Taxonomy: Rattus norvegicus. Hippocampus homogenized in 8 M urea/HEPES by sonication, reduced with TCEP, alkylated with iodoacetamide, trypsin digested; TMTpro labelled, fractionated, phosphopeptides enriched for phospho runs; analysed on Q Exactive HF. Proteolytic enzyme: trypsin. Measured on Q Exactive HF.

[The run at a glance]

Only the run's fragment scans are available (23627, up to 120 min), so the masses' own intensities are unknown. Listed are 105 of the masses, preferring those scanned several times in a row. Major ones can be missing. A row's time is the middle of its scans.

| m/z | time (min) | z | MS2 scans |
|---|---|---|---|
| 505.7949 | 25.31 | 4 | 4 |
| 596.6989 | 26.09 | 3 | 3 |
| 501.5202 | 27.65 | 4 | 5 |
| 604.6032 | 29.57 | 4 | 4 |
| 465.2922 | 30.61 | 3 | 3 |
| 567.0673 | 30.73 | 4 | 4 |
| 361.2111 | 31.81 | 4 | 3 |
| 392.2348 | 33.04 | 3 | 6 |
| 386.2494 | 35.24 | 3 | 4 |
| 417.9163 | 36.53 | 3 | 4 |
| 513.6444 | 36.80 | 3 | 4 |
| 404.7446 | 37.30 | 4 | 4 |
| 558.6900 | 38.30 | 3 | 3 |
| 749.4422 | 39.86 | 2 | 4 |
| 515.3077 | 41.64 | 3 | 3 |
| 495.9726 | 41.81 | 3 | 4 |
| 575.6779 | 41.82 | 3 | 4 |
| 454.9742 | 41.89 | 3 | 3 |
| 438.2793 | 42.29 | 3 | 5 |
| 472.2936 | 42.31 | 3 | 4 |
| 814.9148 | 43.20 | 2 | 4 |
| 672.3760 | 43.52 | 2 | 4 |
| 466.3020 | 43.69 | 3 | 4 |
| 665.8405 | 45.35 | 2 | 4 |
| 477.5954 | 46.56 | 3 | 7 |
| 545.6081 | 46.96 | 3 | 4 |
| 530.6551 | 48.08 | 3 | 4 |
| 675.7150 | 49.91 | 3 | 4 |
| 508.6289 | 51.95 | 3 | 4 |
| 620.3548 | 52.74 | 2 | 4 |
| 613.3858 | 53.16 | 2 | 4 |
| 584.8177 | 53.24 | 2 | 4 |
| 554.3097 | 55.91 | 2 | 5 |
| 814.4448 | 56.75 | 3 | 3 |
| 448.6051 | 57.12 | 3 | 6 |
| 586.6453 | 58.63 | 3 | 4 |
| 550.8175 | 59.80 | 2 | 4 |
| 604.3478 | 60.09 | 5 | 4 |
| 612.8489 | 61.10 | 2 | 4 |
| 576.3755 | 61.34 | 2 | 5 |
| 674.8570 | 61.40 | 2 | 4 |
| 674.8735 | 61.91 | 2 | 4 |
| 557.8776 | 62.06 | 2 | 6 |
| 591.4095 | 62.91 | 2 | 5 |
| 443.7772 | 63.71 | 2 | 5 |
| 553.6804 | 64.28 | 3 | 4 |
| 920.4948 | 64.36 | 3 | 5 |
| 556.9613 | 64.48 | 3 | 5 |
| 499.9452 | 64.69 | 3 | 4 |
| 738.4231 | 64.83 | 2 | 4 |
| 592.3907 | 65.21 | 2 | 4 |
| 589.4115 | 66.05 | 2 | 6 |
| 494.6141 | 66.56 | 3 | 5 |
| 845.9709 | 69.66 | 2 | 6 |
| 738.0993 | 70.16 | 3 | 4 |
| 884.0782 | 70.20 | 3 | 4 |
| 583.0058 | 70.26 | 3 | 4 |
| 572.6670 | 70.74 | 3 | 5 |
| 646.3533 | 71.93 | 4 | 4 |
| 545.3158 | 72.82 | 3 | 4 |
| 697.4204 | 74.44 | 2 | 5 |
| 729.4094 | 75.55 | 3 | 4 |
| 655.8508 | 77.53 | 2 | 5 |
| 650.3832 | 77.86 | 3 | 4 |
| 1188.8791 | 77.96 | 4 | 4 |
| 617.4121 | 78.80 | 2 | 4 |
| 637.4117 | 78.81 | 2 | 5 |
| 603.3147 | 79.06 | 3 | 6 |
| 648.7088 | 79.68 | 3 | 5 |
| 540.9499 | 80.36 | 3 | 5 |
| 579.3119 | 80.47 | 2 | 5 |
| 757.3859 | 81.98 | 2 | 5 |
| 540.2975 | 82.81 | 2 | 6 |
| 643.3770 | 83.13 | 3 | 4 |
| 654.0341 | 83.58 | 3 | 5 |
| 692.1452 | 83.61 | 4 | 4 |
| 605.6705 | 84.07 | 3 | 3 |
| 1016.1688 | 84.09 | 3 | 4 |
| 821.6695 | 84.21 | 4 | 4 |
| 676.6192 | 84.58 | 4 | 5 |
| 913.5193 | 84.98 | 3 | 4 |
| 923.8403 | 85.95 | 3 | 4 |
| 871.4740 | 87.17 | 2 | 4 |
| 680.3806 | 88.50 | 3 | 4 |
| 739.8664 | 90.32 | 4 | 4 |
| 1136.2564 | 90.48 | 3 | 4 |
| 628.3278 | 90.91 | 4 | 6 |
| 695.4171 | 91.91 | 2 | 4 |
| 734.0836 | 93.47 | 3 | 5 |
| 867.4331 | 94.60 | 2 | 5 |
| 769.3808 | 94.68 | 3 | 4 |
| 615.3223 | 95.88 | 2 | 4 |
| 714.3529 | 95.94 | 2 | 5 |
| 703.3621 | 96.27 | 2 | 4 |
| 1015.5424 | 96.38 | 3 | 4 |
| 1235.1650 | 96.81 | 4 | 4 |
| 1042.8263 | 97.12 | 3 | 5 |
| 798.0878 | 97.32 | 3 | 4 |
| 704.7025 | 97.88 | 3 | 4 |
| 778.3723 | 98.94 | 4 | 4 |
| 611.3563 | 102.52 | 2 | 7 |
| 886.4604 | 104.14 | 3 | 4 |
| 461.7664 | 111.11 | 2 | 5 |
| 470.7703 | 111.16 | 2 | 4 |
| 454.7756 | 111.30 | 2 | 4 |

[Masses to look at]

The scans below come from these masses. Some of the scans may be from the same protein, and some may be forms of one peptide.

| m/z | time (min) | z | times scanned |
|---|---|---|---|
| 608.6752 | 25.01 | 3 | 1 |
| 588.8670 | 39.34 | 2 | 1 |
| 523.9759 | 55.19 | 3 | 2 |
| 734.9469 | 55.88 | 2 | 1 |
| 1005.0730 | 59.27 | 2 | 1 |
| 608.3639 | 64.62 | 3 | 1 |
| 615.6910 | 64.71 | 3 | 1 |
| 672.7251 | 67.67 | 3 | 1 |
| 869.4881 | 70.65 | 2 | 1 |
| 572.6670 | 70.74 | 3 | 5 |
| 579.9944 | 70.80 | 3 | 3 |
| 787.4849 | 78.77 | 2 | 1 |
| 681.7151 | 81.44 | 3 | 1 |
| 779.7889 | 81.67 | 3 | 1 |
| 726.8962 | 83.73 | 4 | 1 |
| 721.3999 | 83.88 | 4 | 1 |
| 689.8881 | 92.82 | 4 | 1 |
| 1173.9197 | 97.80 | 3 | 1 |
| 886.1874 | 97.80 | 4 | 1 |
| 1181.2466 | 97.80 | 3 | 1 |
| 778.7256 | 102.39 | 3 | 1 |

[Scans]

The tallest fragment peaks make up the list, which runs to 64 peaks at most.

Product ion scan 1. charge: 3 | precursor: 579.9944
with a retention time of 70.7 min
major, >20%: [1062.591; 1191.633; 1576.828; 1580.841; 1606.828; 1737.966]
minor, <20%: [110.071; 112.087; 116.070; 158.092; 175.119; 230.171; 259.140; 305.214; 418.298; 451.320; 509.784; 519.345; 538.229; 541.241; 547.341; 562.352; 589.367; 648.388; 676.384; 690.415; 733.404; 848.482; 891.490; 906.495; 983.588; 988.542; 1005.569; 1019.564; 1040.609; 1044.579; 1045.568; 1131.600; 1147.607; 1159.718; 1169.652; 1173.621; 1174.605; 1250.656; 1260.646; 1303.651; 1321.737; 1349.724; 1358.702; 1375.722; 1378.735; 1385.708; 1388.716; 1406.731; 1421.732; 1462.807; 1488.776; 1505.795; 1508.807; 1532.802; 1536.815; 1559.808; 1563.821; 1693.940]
Assigned peaks: none made
Peptide matches: not identified

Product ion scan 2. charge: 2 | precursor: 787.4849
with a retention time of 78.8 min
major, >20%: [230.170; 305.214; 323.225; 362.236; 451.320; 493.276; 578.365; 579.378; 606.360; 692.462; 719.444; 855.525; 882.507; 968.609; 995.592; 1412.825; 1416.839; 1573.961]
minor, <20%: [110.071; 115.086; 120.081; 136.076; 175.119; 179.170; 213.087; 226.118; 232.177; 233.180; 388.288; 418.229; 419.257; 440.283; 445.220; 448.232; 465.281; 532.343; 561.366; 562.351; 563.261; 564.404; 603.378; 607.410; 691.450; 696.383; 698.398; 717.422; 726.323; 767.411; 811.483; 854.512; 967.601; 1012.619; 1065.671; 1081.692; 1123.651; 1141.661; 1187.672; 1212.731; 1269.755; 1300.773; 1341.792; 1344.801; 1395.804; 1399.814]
Assigned peaks: 451.320 (y1) | 579.378 (y2) | 692.462 (y3) | 855.525 (y4) | 968.609 (y5) | 1081.692 (y6) | 1212.731 (y7) | 362.236 (b1) | 493.276 (b2) | 606.360 (b3) | 719.444 (b4) | 882.507 (b5) | 995.592 (b6) | 1123.651 (b7) | 561.366 (y2-H2O) | 562.351 (y2-NH3) | 465.281 (a2) | 578.365 (a3) | 691.450 (a4) | 854.512 (a5) | 967.601 (a6) | 1573.961 (precursor) | 136.076 (Imm-Y) | 305.214 (cleaved tag)
Peptide matches:
  [TMTpro]-GMILYLQK[TMTpro]: 0.99
Source protein: RCG57798, isoform CRA_a (rCG_57798, A6JHL9)

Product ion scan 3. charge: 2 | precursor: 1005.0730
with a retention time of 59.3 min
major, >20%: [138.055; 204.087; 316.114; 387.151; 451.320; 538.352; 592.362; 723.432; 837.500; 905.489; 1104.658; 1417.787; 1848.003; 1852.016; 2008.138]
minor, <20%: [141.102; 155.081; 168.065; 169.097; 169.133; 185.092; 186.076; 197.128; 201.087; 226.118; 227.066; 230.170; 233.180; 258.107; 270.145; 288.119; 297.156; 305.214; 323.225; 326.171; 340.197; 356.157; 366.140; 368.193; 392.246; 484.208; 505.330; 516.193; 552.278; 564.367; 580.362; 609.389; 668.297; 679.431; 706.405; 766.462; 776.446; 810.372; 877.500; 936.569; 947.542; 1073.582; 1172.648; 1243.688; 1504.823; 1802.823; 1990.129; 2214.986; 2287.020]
Assigned peaks: 451.320 (y1) | 580.362 (y2) | 679.431 (y3) | 766.462 (y4) | 837.500 (y5) | 936.569 (y6) | 1104.658 (y8) | 1417.787 (y11) | 1504.823 (y12) | 392.246 (b1) | 505.330 (b2) | 592.362 (b3) | 776.446 (b5) | 905.489 (b6) | 1073.582 (b8) | 1172.648 (b9) | 1243.688 (b10) | 564.367 (a3) | 877.500 (a6) | 305.214 (cleaved tag)
Peptide matches:
  [TMTpro]-SLSPSEPAVASVEK[TMTpro]: 0.99
Source protein: Reticulon-3 (Rtn3, Q6RJR6)

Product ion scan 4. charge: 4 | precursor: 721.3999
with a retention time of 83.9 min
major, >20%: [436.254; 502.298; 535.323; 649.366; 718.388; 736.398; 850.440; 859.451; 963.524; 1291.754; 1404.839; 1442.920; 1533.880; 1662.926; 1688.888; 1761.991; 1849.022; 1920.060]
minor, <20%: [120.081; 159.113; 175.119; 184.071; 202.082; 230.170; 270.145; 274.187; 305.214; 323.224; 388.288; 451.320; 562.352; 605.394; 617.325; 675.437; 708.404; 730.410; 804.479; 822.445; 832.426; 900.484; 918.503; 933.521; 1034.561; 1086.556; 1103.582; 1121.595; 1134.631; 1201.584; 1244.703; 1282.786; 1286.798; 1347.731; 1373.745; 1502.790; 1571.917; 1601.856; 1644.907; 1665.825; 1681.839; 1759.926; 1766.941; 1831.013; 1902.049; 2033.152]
Assigned peaks: 175.119 (y1) | 274.187 (y2) | 502.298 (y4) | 617.325 (y5) | 730.410 (y6) | 859.451 (y7) | 1291.754 (y8) | 1404.839 (y9) | 1533.880 (y10) | 1662.926 (y11) | 1761.991 (y12) | 1849.022 (y13) | 1920.060 (y14) | 2033.152 (y15) | 436.254 (b1) | 535.323 (b2) | 649.366 (b3) | 736.398 (b4) | 850.440 (b5) | 963.524 (b6) | 1034.561 (b7) | 1121.595 (b8) | 1644.907 (y11-H2O) | 1831.013 (y13-H2O) | 1902.049 (y14-H2O) | 718.388 (b4-H2O) | 832.426 (b5-H2O) | 1103.582 (b8-H2O) | 708.404 (a4) | 822.445 (a5) | 184.071 (internal NS-H2O) | 202.082 (internal NS) | 562.352 (internal K[TMTpro]E) | 675.437 (internal ELK[TMTpro]) | 804.479 (internal EELK[TMTpro]) | 305.214 (cleaved tag)
Peptide matches:
  [TMTpro]-MVNSNLASVEELK[TMTpro]EIDVEVR: 0.99
Source protein: Pyruvate dehydrogenase E1 component subunit alpha, somatic form, mitochondrial (Pdha1, P26284)

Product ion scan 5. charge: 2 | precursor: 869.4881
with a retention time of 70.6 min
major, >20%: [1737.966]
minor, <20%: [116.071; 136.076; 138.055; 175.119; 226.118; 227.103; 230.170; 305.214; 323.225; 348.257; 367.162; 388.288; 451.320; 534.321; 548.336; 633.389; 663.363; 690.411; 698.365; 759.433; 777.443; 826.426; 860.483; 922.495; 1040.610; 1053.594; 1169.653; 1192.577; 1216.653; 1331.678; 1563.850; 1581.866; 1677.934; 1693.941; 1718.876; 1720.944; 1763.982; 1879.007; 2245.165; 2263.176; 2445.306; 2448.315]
Assigned peaks: 175.119 (y1) | 690.411 (y6) | 1040.610 (y10) | 1169.653 (y11) | 698.365 (b3) | 1563.850 (b12) | 860.483 (precursor-H2O(2+)) | 1737.966 (precursor) | 305.214 (cleaved tag)
Peptide matches:
  [TMTpro]-LEEGPPVTTVLTR, carrying a sodium ion in place of a proton (+21.982 Da) at an undetermined site: 0.40
Source protein: Pyruvate dehydrogenase E1 component subunit alpha, somatic form, mitochondrial (Pdha1, P26284), if the peptide is right

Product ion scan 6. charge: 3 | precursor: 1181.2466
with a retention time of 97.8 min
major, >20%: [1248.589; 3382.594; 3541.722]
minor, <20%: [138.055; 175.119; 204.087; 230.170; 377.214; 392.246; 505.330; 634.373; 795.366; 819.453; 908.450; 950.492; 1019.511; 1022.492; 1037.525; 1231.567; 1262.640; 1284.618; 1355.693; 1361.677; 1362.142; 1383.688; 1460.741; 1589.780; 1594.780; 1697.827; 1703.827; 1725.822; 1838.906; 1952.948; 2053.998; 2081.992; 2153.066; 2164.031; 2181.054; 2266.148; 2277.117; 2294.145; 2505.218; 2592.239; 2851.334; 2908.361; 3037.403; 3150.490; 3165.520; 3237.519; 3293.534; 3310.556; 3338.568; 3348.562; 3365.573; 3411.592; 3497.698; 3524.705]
Assigned peaks: none made
Peptide matches: unidentified

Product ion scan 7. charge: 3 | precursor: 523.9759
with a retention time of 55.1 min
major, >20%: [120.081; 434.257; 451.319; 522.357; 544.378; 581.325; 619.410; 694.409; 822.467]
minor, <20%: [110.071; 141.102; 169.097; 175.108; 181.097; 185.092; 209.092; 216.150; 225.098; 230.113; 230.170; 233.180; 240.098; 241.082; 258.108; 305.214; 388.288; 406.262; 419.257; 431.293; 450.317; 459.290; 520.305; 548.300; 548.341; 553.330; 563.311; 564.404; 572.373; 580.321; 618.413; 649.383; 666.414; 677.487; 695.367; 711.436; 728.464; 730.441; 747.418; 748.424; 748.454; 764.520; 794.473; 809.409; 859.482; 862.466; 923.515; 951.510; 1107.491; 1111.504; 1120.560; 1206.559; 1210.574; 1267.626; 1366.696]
Assigned peaks: 451.319 (y1) | 522.357 (y2) | 619.410 (y3) | 748.454 (y4) | 434.257 (b1) | 581.325 (b2) | 694.409 (b3) | 822.467 (b4) | 951.510 (b5) | 730.441 (y4-H2O) | 859.482 (y5-NH3) | 563.311 (b2-H2O) | 406.262 (a1) | 553.330 (a2) | 666.414 (a3) | 794.473 (a4) | 923.515 (a5) | 141.102 (internal PA-CO) | 169.097 (internal PA) | 230.113 (internal QE-CO) | 240.098 (internal QE-H2O) | 258.108 (internal QE) | 120.081 (Imm-F) | 305.214 (cleaved tag)
Peptide matches:
  [TMTpro]-EFIQEPAK[TMTpro]: 0.99
Source protein: Protein arginine N-methyltransferase 5 (Prmt5, A6KGU5)

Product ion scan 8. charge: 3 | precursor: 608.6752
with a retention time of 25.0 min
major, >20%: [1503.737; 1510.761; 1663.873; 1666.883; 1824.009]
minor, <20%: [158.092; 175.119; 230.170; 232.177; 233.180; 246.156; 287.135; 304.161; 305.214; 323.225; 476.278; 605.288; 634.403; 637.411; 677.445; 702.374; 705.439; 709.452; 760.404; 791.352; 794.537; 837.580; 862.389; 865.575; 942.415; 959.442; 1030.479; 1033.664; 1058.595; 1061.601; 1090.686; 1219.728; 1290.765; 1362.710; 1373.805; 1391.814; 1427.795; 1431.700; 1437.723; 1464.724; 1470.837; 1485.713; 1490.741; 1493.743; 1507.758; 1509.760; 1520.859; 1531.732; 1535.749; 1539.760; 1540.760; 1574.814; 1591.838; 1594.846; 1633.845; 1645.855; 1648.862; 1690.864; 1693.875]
Assigned peaks: 175.119 (y1) | 304.161 (y2) | 605.288 (y5) | 791.352 (y7) | 862.389 (y8) | 959.442 (y9) | 1030.479 (y10) | 794.537 (b2) | 865.575 (b3) | 1033.664 (b5) | 1090.686 (b6) | 1219.728 (b7) | 1290.765 (b8) | 1391.814 (b9) | 1520.859 (b10) | 158.092 (y1-NH3) | 287.135 (y2-NH3) | 942.415 (y9-NH3) | 1373.805 (b9-H2O) | 837.580 (a3) | 1824.009 (precursor) | 305.214 (cleaved tag)
Peptide matches:
  [TMTpro]-GK[TMTpro]APAGEATEER: 0.99
Source protein: Phosphoinositide phospholipase C (Plch2, A0A8I6GE85)

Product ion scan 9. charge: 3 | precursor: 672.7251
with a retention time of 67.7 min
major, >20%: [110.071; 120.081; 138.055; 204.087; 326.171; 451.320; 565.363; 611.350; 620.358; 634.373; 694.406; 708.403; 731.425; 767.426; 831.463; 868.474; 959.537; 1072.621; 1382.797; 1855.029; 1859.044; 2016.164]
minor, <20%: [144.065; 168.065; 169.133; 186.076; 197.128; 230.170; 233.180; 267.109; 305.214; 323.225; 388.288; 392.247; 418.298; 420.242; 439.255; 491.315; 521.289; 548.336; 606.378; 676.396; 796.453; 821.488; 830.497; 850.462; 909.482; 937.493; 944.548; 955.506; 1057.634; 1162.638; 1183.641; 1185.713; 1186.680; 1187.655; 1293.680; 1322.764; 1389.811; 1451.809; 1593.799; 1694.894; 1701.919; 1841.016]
Assigned peaks: 451.320 (y1) | 565.363 (y2) | 694.406 (y3) | 831.463 (y4) | 944.548 (y5) | 1057.634 (y6) | 1186.680 (y7) | 1382.797 (y9) | 420.242 (b1) | 521.289 (b2) | 634.373 (b3) | 731.425 (b4) | 830.497 (b5) | 959.537 (b6) | 1072.621 (b7) | 1185.713 (b8) | 1322.764 (b9) | 1451.809 (b10) | 548.336 (y2-NH3) | 676.396 (y3-H2O) | 392.247 (a1) | 606.378 (a3) | 2016.164 (precursor) | 169.133 (internal PV-CO) | 197.128 (internal PV) | 267.109 (internal HE) | 326.171 (internal PVE) | 439.255 (internal LPVE) | 110.071 (Imm-H) | 305.214 (cleaved tag)
Peptide matches:
  [TMTpro]-N[Deamidated]TLPVELLHENK[TMTpro]: 0.99
Source protein: Reticulon-3 (Rtn3, Q6RJR6)

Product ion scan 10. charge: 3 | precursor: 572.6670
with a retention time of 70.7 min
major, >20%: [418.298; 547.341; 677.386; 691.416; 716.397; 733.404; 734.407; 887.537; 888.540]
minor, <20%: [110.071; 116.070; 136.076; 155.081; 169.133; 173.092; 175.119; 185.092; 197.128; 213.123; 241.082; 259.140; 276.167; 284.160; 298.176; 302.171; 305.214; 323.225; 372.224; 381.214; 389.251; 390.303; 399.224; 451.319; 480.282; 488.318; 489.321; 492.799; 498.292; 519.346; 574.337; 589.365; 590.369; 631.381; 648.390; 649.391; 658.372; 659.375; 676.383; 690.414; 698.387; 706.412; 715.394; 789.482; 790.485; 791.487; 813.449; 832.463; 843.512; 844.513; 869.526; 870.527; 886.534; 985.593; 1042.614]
Assigned peaks: 175.119 (y1) | 276.167 (y2) | 389.251 (y3) | 488.318 (y4) | 589.365 (y5) | 690.414 (y6) | 789.482 (y7) | 886.534 (y8) | 418.298 (b1) | 547.341 (b2) | 676.383 (b3) | 733.404 (b4) | 259.140 (y2-NH3) | 372.224 (y3-NH3) | 658.372 (b3-H2O) | 715.394 (b4-H2O) | 390.303 (a1) | 519.346 (a2) | 648.390 (a3) | 284.160 (internal VTT-H2O) | 298.176 (internal PVT) | 302.171 (internal VTT) | 399.224 (internal PVTT) | 498.292 (internal PVTTV) | 305.214 (cleaved tag)
Peptide matches:
  [TMTpro]-LEEGPPVTTVLTR: 0.99
Source protein: Pyruvate dehydrogenase E1 component subunit alpha, somatic form, mitochondrial (Pdha1, P26284)

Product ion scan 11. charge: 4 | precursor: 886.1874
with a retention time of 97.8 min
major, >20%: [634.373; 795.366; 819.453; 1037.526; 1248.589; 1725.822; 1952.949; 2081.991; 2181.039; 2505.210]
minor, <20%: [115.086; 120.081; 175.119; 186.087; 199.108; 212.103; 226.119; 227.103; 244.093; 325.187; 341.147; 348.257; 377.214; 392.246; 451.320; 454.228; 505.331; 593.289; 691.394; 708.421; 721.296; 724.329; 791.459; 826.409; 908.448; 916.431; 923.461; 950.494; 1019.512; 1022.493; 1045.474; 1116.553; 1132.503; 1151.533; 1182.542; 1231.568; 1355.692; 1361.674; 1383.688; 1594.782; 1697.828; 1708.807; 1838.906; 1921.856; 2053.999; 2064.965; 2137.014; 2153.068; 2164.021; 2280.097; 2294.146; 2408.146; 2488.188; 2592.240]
Assigned peaks: none made
Peptide matches: none found

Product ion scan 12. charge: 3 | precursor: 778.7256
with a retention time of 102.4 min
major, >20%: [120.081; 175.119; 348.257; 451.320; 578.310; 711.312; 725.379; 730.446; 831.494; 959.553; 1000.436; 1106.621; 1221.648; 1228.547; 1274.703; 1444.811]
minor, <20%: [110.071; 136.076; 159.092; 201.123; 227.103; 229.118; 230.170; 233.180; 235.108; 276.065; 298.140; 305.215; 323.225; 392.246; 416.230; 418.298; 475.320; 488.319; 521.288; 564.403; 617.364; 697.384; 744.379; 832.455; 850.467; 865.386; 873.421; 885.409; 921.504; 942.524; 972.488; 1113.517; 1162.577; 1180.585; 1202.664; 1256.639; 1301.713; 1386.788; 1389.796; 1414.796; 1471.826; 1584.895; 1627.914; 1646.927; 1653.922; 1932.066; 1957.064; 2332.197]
Assigned peaks: 175.119 (y1) | 488.319 (y4) | 617.364 (y5) | 730.446 (y6) | 831.494 (y7) | 959.553 (y8) | 1106.621 (y9) | 1221.648 (y10) | 392.246 (b1) | 521.288 (b2) | 578.310 (b3) | 725.379 (b4) | 885.409 (b5) | 1000.436 (b6) | 1113.517 (b7) | 1228.547 (b8) | 942.524 (y8-NH3) | 697.384 (a4) | 201.123 (internal SI) | 229.118 (internal DI) | 276.065 (internal C[Carbamidomethyl]D) | 120.081 (Imm-F) | 305.215 (cleaved tag)
Peptide matches:
  [TMTpro]-SEGFC[Carbamidomethyl]DIDFQTLESILR: 0.99
Source protein: BTB (POZ) domain containing 3 (Predicted) (Btbd3, A6HQL4)

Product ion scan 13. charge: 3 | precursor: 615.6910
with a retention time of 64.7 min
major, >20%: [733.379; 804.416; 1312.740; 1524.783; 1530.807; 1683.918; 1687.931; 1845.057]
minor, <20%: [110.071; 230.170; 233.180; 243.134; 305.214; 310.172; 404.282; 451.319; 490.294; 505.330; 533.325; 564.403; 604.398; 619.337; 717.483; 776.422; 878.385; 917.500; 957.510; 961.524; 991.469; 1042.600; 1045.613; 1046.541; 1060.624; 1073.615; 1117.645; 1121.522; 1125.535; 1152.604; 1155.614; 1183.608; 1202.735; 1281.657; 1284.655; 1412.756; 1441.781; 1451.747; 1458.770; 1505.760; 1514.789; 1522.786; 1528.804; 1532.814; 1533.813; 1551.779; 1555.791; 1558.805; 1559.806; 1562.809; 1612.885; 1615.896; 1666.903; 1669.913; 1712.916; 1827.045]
Assigned peaks: none made
Peptide matches: unidentified

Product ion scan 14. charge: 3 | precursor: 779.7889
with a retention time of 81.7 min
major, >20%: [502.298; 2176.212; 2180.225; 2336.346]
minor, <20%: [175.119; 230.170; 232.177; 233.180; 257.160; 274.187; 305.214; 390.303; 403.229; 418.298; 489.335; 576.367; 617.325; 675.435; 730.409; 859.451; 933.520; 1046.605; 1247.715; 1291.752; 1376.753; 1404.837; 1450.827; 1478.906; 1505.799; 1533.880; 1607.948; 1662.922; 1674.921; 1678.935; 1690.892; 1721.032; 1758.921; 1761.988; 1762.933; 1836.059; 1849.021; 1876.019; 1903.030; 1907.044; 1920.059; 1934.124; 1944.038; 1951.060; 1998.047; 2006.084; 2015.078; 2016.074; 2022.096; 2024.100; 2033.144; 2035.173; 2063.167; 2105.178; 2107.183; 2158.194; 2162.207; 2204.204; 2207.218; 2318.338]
Against scan 4, the neutral mass is about 545.23 Da lighter. Shared peaks include scan 4's y7, y8, y9, y10, y11, y12, y13 and y14. Moved by the same mass: scan 4's b6 to 418.298 (b1 here), b7 to 489.335 (b2 here), b8 to 576.367 (b3 here).
Assigned peaks: 175.119 (y1) | 274.187 (y2) | 403.229 (y3) | 502.298 (y4) | 617.325 (y5) | 730.409 (y6) | 859.451 (y7) | 1291.752 (y8) | 1404.837 (y9) | 1533.880 (y10) | 1662.922 (y11) | 1761.988 (y12) | 1849.021 (y13) | 1920.059 (y14) | 418.298 (b1) | 489.335 (b2) | 576.367 (b3) | 675.435 (b4) | 933.520 (b6) | 1046.605 (b7) | 1478.906 (b8) | 1607.948 (b9) | 1721.032 (b10) | 1836.059 (b11) | 257.160 (y2-NH3) | 1903.030 (y14-NH3) | 390.303 (a1) | 305.214 (cleaved tag)
Peptide matches:
  [TMTpro]-LASVEELK[TMTpro]EIDVEVR: 0.99
Source protein: Pyruvate dehydrogenase E1 component subunit alpha, somatic form, mitochondrial (Pdha1, P26284)

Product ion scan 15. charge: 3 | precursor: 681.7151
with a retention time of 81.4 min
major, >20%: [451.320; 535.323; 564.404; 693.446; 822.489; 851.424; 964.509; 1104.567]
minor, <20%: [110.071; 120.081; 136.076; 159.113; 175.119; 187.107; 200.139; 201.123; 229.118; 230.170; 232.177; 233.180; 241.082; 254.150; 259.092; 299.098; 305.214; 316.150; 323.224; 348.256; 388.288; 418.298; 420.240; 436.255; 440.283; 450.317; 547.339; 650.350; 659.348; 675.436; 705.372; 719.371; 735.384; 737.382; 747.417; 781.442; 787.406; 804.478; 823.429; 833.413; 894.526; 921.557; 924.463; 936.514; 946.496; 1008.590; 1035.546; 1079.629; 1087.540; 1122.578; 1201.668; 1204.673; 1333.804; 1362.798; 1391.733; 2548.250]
Assigned peaks: 451.320 (y1) | 564.404 (y2) | 693.446 (y3) | 822.489 (y4) | 921.557 (y5) | 1008.590 (y6) | 1079.629 (y7) | 436.255 (b1) | 535.323 (b2) | 650.350 (b3) | 737.382 (b4) | 851.424 (b5) | 964.509 (b6) | 1035.546 (b7) | 1122.578 (b8) | 675.436 (y3-H2O) | 804.478 (y4-H2O) | 719.371 (b4-H2O) | 833.413 (b5-H2O) | 946.496 (b6-H2O) | 1104.567 (b8-H2O) | 823.429 (a5) | 936.514 (a6) | 159.113 (internal SV-CO) | 187.107 (internal SV) | 201.123 (internal VE-CO) | 229.118 (internal VE) | 241.082 (internal EE-H2O) | 259.092 (internal EE) | 316.150 (internal SVE) | 305.214 (cleaved tag)
Peptide matches:
  [TMTpro]-MVN[Deamidated]SNLASVEELK[TMTpro]: 0.99
Source protein: Pyruvate dehydrogenase E1 component subunit alpha, somatic form, mitochondrial (Pdha1, P26284)

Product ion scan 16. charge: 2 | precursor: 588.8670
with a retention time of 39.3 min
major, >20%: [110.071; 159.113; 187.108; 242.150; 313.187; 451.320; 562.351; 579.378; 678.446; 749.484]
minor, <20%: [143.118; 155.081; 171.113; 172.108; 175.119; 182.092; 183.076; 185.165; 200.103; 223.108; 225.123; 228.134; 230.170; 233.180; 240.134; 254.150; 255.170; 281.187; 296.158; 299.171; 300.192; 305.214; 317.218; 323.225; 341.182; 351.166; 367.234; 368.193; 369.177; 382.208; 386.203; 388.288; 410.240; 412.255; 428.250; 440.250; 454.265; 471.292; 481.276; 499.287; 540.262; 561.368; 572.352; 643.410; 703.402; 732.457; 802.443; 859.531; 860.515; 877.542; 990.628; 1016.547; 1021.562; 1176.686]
Assigned peaks: 451.320 (y1) | 579.378 (y2) | 678.446 (y3) | 749.484 (y4) | 877.542 (y5) | 990.628 (y6) | 187.108 (b2) | 300.192 (b3) | 428.250 (b4) | 499.287 (b5) | 561.368 (y2-H2O) | 562.351 (y2-NH3) | 732.457 (y4-NH3) | 860.515 (y5-NH3) | 410.240 (b4-H2O) | 481.276 (b5-H2O) | 159.113 (a2) | 471.292 (a5) | 143.118 (internal AV-CO) | 171.113 (internal AV) | 172.108 (internal QA-CO) | 200.103 (internal QA) | 228.134 (internal VQ) | 242.150 (internal IQ) | 299.171 (internal QAV) | 313.187 (internal IQA) | 412.255 (internal VIQA) | 305.214 (cleaved tag)
Peptide matches:
  SVIQAVQK[TMTpro]: 0.65
  SVLQAVQK[TMTpro]: 0.30
These differ only by I and L, which have the same mass.
Source protein: Reticulon-3 (Rtn3, Q6RJR6) (or a close relative)

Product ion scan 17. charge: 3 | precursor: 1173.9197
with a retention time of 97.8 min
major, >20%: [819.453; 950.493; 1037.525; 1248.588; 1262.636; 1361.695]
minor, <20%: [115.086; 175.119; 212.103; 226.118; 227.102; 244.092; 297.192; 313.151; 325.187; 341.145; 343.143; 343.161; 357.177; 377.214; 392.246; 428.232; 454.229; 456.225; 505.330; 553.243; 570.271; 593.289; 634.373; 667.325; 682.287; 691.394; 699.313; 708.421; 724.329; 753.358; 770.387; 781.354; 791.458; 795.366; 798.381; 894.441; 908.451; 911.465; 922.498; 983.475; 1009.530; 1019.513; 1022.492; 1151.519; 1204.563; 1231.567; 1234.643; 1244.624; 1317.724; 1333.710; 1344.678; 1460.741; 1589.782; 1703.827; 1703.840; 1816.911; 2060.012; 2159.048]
Assigned peaks: 175.119 (y1) | 377.214 (y3) | 593.289 (y5) | 724.329 (y6) | 795.366 (y7) | 908.451 (y8) | 1022.492 (y9) | 1248.588 (y11) | 1460.741 (y13) | 1589.782 (y14) | 1703.827 (y15) | 392.246 (b1) | 505.330 (b2) | 634.373 (b3) | 691.394 (b4) | 819.453 (b5) | 950.493 (b6) | 1037.525 (b7) | 1262.636 (b9) | 1361.695 (b10) | 1703.840 (b13) | 1816.911 (b14) | 2060.012 (b16) | 1231.567 (y11-NH3) | 1019.513 (b7-H2O) | 1244.624 (b9-H2O) | 1344.678 (b10-NH3) | 791.458 (a5) | 922.498 (a6) | 1009.530 (a7) | 1234.643 (a9) | 1333.710 (a10) | 212.103 (internal PN) | 226.118 (internal PQ) | 227.102 (internal PE) | 244.092 (internal NE) | 313.151 (internal SPQ) | 325.187 (internal PQV) | 341.145 (internal PEN) | 343.143 (internal PNM) | 343.161 (internal NEV) | 357.177 (internal LNE) | 454.229 (internal IPEN) | 456.225 (internal PNML) | 570.271 (internal PNMLN) | 667.325 (internal PQVPNM) | 699.313 (internal PNMLNE)
Peptide matches:
  [TMTpro]-SLEGQMSPQVPNMLNEVIPENLAMTDTTR: 0.99
Source protein: Reticulon-3 (Rtn3, Q6RJR6)

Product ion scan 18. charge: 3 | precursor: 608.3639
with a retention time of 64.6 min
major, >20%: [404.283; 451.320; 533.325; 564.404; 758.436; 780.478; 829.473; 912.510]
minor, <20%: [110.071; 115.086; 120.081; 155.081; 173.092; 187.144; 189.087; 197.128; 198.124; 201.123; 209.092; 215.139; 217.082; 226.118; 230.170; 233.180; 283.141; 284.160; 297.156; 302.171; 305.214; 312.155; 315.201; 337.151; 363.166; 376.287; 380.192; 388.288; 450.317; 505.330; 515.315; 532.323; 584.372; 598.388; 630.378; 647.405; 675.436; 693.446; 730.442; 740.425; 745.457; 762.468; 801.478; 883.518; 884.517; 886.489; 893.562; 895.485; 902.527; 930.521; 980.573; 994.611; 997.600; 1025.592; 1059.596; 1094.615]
Assigned peaks: 451.320 (y1) | 564.404 (y2) | 693.446 (y3) | 780.478 (y4) | 893.562 (y5) | 994.611 (y6) | 404.283 (b1) | 533.325 (b2) | 630.378 (b3) | 758.436 (b4) | 829.473 (b5) | 930.521 (b6) | 675.436 (y3-H2O) | 762.468 (y4-H2O) | 515.315 (b2-H2O) | 740.425 (b4-H2O) | 912.510 (b6-H2O) | 1025.592 (b7-H2O) | 376.287 (a1) | 505.330 (a2) | 730.442 (a4) | 801.478 (a5) | 902.527 (a6) | 155.081 (internal AT-H2O) | 173.092 (internal AT) | 187.144 (internal TI-CO) | 189.087 (internal SE-CO) | 197.128 (internal TI-H2O) | 198.124 (internal PQ-CO) | 201.123 (internal IS) | 215.139 (internal TI) | 217.082 (internal SE) | 226.118 (internal PQ) | 284.160 (internal TIS-H2O) | 297.156 (internal PQA) | 302.171 (internal TIS) | 305.214 (cleaved tag)
Peptide matches:
  [TMTpro]-VEPQATISEIK[TMTpro]: 0.99
Source protein: Very-long-chain enoyl-CoA reductase (Tecr, Q64232)

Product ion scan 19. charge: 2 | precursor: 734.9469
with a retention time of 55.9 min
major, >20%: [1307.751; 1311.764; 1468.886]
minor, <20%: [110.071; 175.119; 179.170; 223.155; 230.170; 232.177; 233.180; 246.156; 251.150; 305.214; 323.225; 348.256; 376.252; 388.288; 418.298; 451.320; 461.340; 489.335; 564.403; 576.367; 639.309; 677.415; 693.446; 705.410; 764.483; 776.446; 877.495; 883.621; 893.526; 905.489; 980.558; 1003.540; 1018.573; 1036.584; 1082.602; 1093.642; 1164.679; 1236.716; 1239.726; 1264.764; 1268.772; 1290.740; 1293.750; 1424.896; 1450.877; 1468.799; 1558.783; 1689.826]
Assigned peaks: 451.320 (y1) | 564.403 (y2) | 693.446 (y3) | 764.483 (y4) | 893.526 (y5) | 980.558 (y6) | 1093.642 (y7) | 376.252 (b1) | 489.335 (b2) | 576.367 (b3) | 705.410 (b4) | 776.446 (b5) | 905.489 (b6) | 1018.573 (b7) | 348.256 (a1) | 461.340 (a2) | 677.415 (a4) | 877.495 (a6) | 1468.886 (precursor) | 305.214 (cleaved tag)
Peptide matches:
  [TMTpro]-ALSEAELK[TMTpro]: 0.99
Source protein: RCG57798, isoform CRA_a (rCG_57798, A6JHL9)

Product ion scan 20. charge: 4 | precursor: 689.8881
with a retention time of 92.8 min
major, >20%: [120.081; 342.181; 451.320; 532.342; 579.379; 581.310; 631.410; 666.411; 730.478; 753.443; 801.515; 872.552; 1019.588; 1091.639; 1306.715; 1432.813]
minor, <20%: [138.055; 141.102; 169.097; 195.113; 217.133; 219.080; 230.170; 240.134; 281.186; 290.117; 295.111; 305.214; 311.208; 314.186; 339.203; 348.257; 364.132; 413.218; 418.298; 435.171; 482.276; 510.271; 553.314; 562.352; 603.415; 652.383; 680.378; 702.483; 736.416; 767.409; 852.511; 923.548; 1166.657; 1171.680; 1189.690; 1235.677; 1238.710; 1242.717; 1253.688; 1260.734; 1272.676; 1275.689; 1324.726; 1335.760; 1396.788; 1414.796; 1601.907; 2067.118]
Assigned peaks: 451.320 (y1) | 579.379 (y2) | 666.411 (y3) | 753.443 (y4) | 852.511 (y5) | 923.548 (y6) | 1091.639 (y8) | 1238.710 (y9) | 1335.760 (y10) | 1432.813 (y11) | 418.298 (b1) | 532.342 (b2) | 631.410 (b3) | 730.478 (b4) | 801.515 (b5) | 872.552 (b6) | 1019.588 (b7) | 1166.657 (b8) | 1253.688 (b9) | 1324.726 (b10) | 562.352 (y2-NH3) | 736.416 (y4-NH3) | 1414.796 (y11-H2O) | 1189.690 (b9-CH4SO) | 1235.677 (b9-H2O) | 1260.734 (b10-CH4SO) | 1306.715 (b10-H2O) | 1601.907 (b13-CH4SO) | 603.415 (a3) | 702.483 (a4) | 141.102 (internal AP-CO) | 169.097 (internal AP) | 195.113 (internal PP) | 219.080 (internal AM[Oxidation]) | 240.134 (internal PAA) | 290.117 (internal AAM[Oxidation]) | 295.111 (internal M[Oxidation]F) | 339.203 (internal PAAV) | 342.181 (internal PPF) | 413.218 (internal APPF) | 510.271 (internal PPFPA) | 581.310 (internal PPFPAA) | 120.081 (Imm-F) | 305.214 (cleaved tag)
Peptide matches:
  [TMTpro]-INVVAAM[Oxidation]FSAPPFPAAVSSQK[TMTpro]: 0.99
Source protein: RCG57798, isoform CRA_a (rCG_57798, A6JHL9)

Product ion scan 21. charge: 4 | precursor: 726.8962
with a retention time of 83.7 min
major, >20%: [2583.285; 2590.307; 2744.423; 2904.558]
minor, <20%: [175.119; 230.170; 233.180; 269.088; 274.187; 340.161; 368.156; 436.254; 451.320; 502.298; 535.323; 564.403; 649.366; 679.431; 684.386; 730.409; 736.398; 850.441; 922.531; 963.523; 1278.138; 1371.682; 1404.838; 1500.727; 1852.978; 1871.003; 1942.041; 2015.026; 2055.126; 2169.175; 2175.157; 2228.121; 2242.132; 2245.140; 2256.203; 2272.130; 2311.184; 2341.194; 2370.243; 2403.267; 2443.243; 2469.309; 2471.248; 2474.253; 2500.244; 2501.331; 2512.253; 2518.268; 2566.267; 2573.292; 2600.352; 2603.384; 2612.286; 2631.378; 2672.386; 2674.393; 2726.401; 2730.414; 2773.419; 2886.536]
Against scan 4, this peptide measures about 21.99 Da heavier. Recurring here: scan 4's b4, b5, b6, y1, y2, y4, y6 and y9. Moved by the same mass: that scan's y13 to 1871.003, y14 to 1942.041, y15 to 2055.126.
Assigned peaks: 175.119 (y1) | 274.187 (y2) | 502.298 (y4) | 730.409 (y6) | 1404.838 (y9) | 1871.003 (y13) | 1942.041 (y14) | 2055.126 (y15) | 2169.175 (y16) | 2256.203 (y17) | 2370.243 (y18) | 2469.309 (y19) | 436.254 (b1) | 535.323 (b2) | 649.366 (b3) | 736.398 (b4) | 850.441 (b5) | 963.523 (b6) | 1371.682 (b10) | 1500.727 (b11) | 2175.157 (b14) | 2403.267 (b16) | 2631.378 (b18) | 1852.978 (y13-H2O) | 2603.384 (a18) | 2904.558 (precursor)
Peptide matches:
  [TMTpro]-MVNSNLASVEELK[TMTpro]EIDVEVR with a sodium ion in place of a proton (+21.982 Da); the site is not settled: 0.90
Source protein: Pyruvate dehydrogenase E1 component subunit alpha, somatic form, mitochondrial (Pdha1, P26284)

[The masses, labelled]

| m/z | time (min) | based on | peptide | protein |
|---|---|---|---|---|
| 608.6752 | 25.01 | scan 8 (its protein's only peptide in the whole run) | [TMTpro]-GK[TMTpro]APAGEATEER | Plch2 (rests on one peptide) |
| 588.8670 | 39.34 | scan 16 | SVIQAVQK[TMTpro] (I or L uncertain) | Rtn3 (or a close relative) |
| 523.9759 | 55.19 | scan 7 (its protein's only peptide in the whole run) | [TMTpro]-EFIQEPAK[TMTpro] | Prmt5 (rests on one peptide) |
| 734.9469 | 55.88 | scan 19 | [TMTpro]-ALSEAELK[TMTpro] | RCG57798, isoform CRA_a (A6JHL9) |
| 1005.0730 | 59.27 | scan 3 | [TMTpro]-SLSPSEPAVASVEK[TMTpro] | Rtn3 |
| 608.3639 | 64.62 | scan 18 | [TMTpro]-VEPQATISEIK[TMTpro] | Tecr |
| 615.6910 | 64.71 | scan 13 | unknown | - |
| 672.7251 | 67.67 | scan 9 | [TMTpro]-N[Deamidated]TLPVELLHENK[TMTpro] | Rtn3 |
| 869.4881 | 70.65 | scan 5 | [TMTpro]-LEEGPPVTTVLTR, carrying a sodium ion in place of a proton (+21.982 Da) at an undetermined site (only a guess) | Pdha1, if the peptide is right |
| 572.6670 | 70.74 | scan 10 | [TMTpro]-LEEGPPVTTVLTR | Pdha1 |
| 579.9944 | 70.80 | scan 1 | unknown | - |
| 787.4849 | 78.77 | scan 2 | [TMTpro]-GMILYLQK[TMTpro] | RCG57798, isoform CRA_a (A6JHL9) |
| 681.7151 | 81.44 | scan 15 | [TMTpro]-MVN[Deamidated]SNLASVEELK[TMTpro] | Pdha1 |
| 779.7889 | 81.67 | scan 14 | [TMTpro]-LASVEELK[TMTpro]EIDVEVR | Pdha1 |
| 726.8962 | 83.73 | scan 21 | [TMTpro]-MVNSNLASVEELK[TMTpro]EIDVEVR + a sodium ion in place of a proton (+21.982 Da) (site open) | Pdha1 |
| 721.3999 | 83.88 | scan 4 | [TMTpro]-MVNSNLASVEELK[TMTpro]EIDVEVR | Pdha1 |
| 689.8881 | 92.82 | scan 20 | [TMTpro]-INVVAAM[Oxidation]FSAPPFPAAVSSQK[TMTpro] | RCG57798, isoform CRA_a (A6JHL9) |
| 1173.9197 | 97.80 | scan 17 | [TMTpro]-SLEGQMSPQVPNMLNEVIPENLAMTDTTR | Rtn3 |
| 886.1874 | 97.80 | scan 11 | unknown | - |
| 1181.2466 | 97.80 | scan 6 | unknown | - |
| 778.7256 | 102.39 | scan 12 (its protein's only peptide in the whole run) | [TMTpro]-SEGFC[Carbamidomethyl]DIDFQTLESILR | Btbd3 (rests on one peptide) |

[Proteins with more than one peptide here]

- Scans 2, 19 and 20: 3 peptides of RCG57798, isoform CRA_a (rCG_57798, A6JHL9). These scans cover residues 691-698, 706-713 and 763-783 of its 923 residues.
- Scans 3, 9, 16 and 17: 4 peptides of Reticulon-3 (Rtn3, Q6RJR6). These scans cover residues 194-207, 508-536, 613-624 and 806-813 of its 940 residues. 1 of the peptides could also come from a close relative.
- Scans 4, 10, 14, 15 and 21: 4 peptides of Pyruvate dehydrogenase E1 component subunit alpha, somatic form, mitochondrial (Pdha1, P26284). These scans cover residues 46-58 and 324-343 of its 390 residues. Scan 5 may belong here too.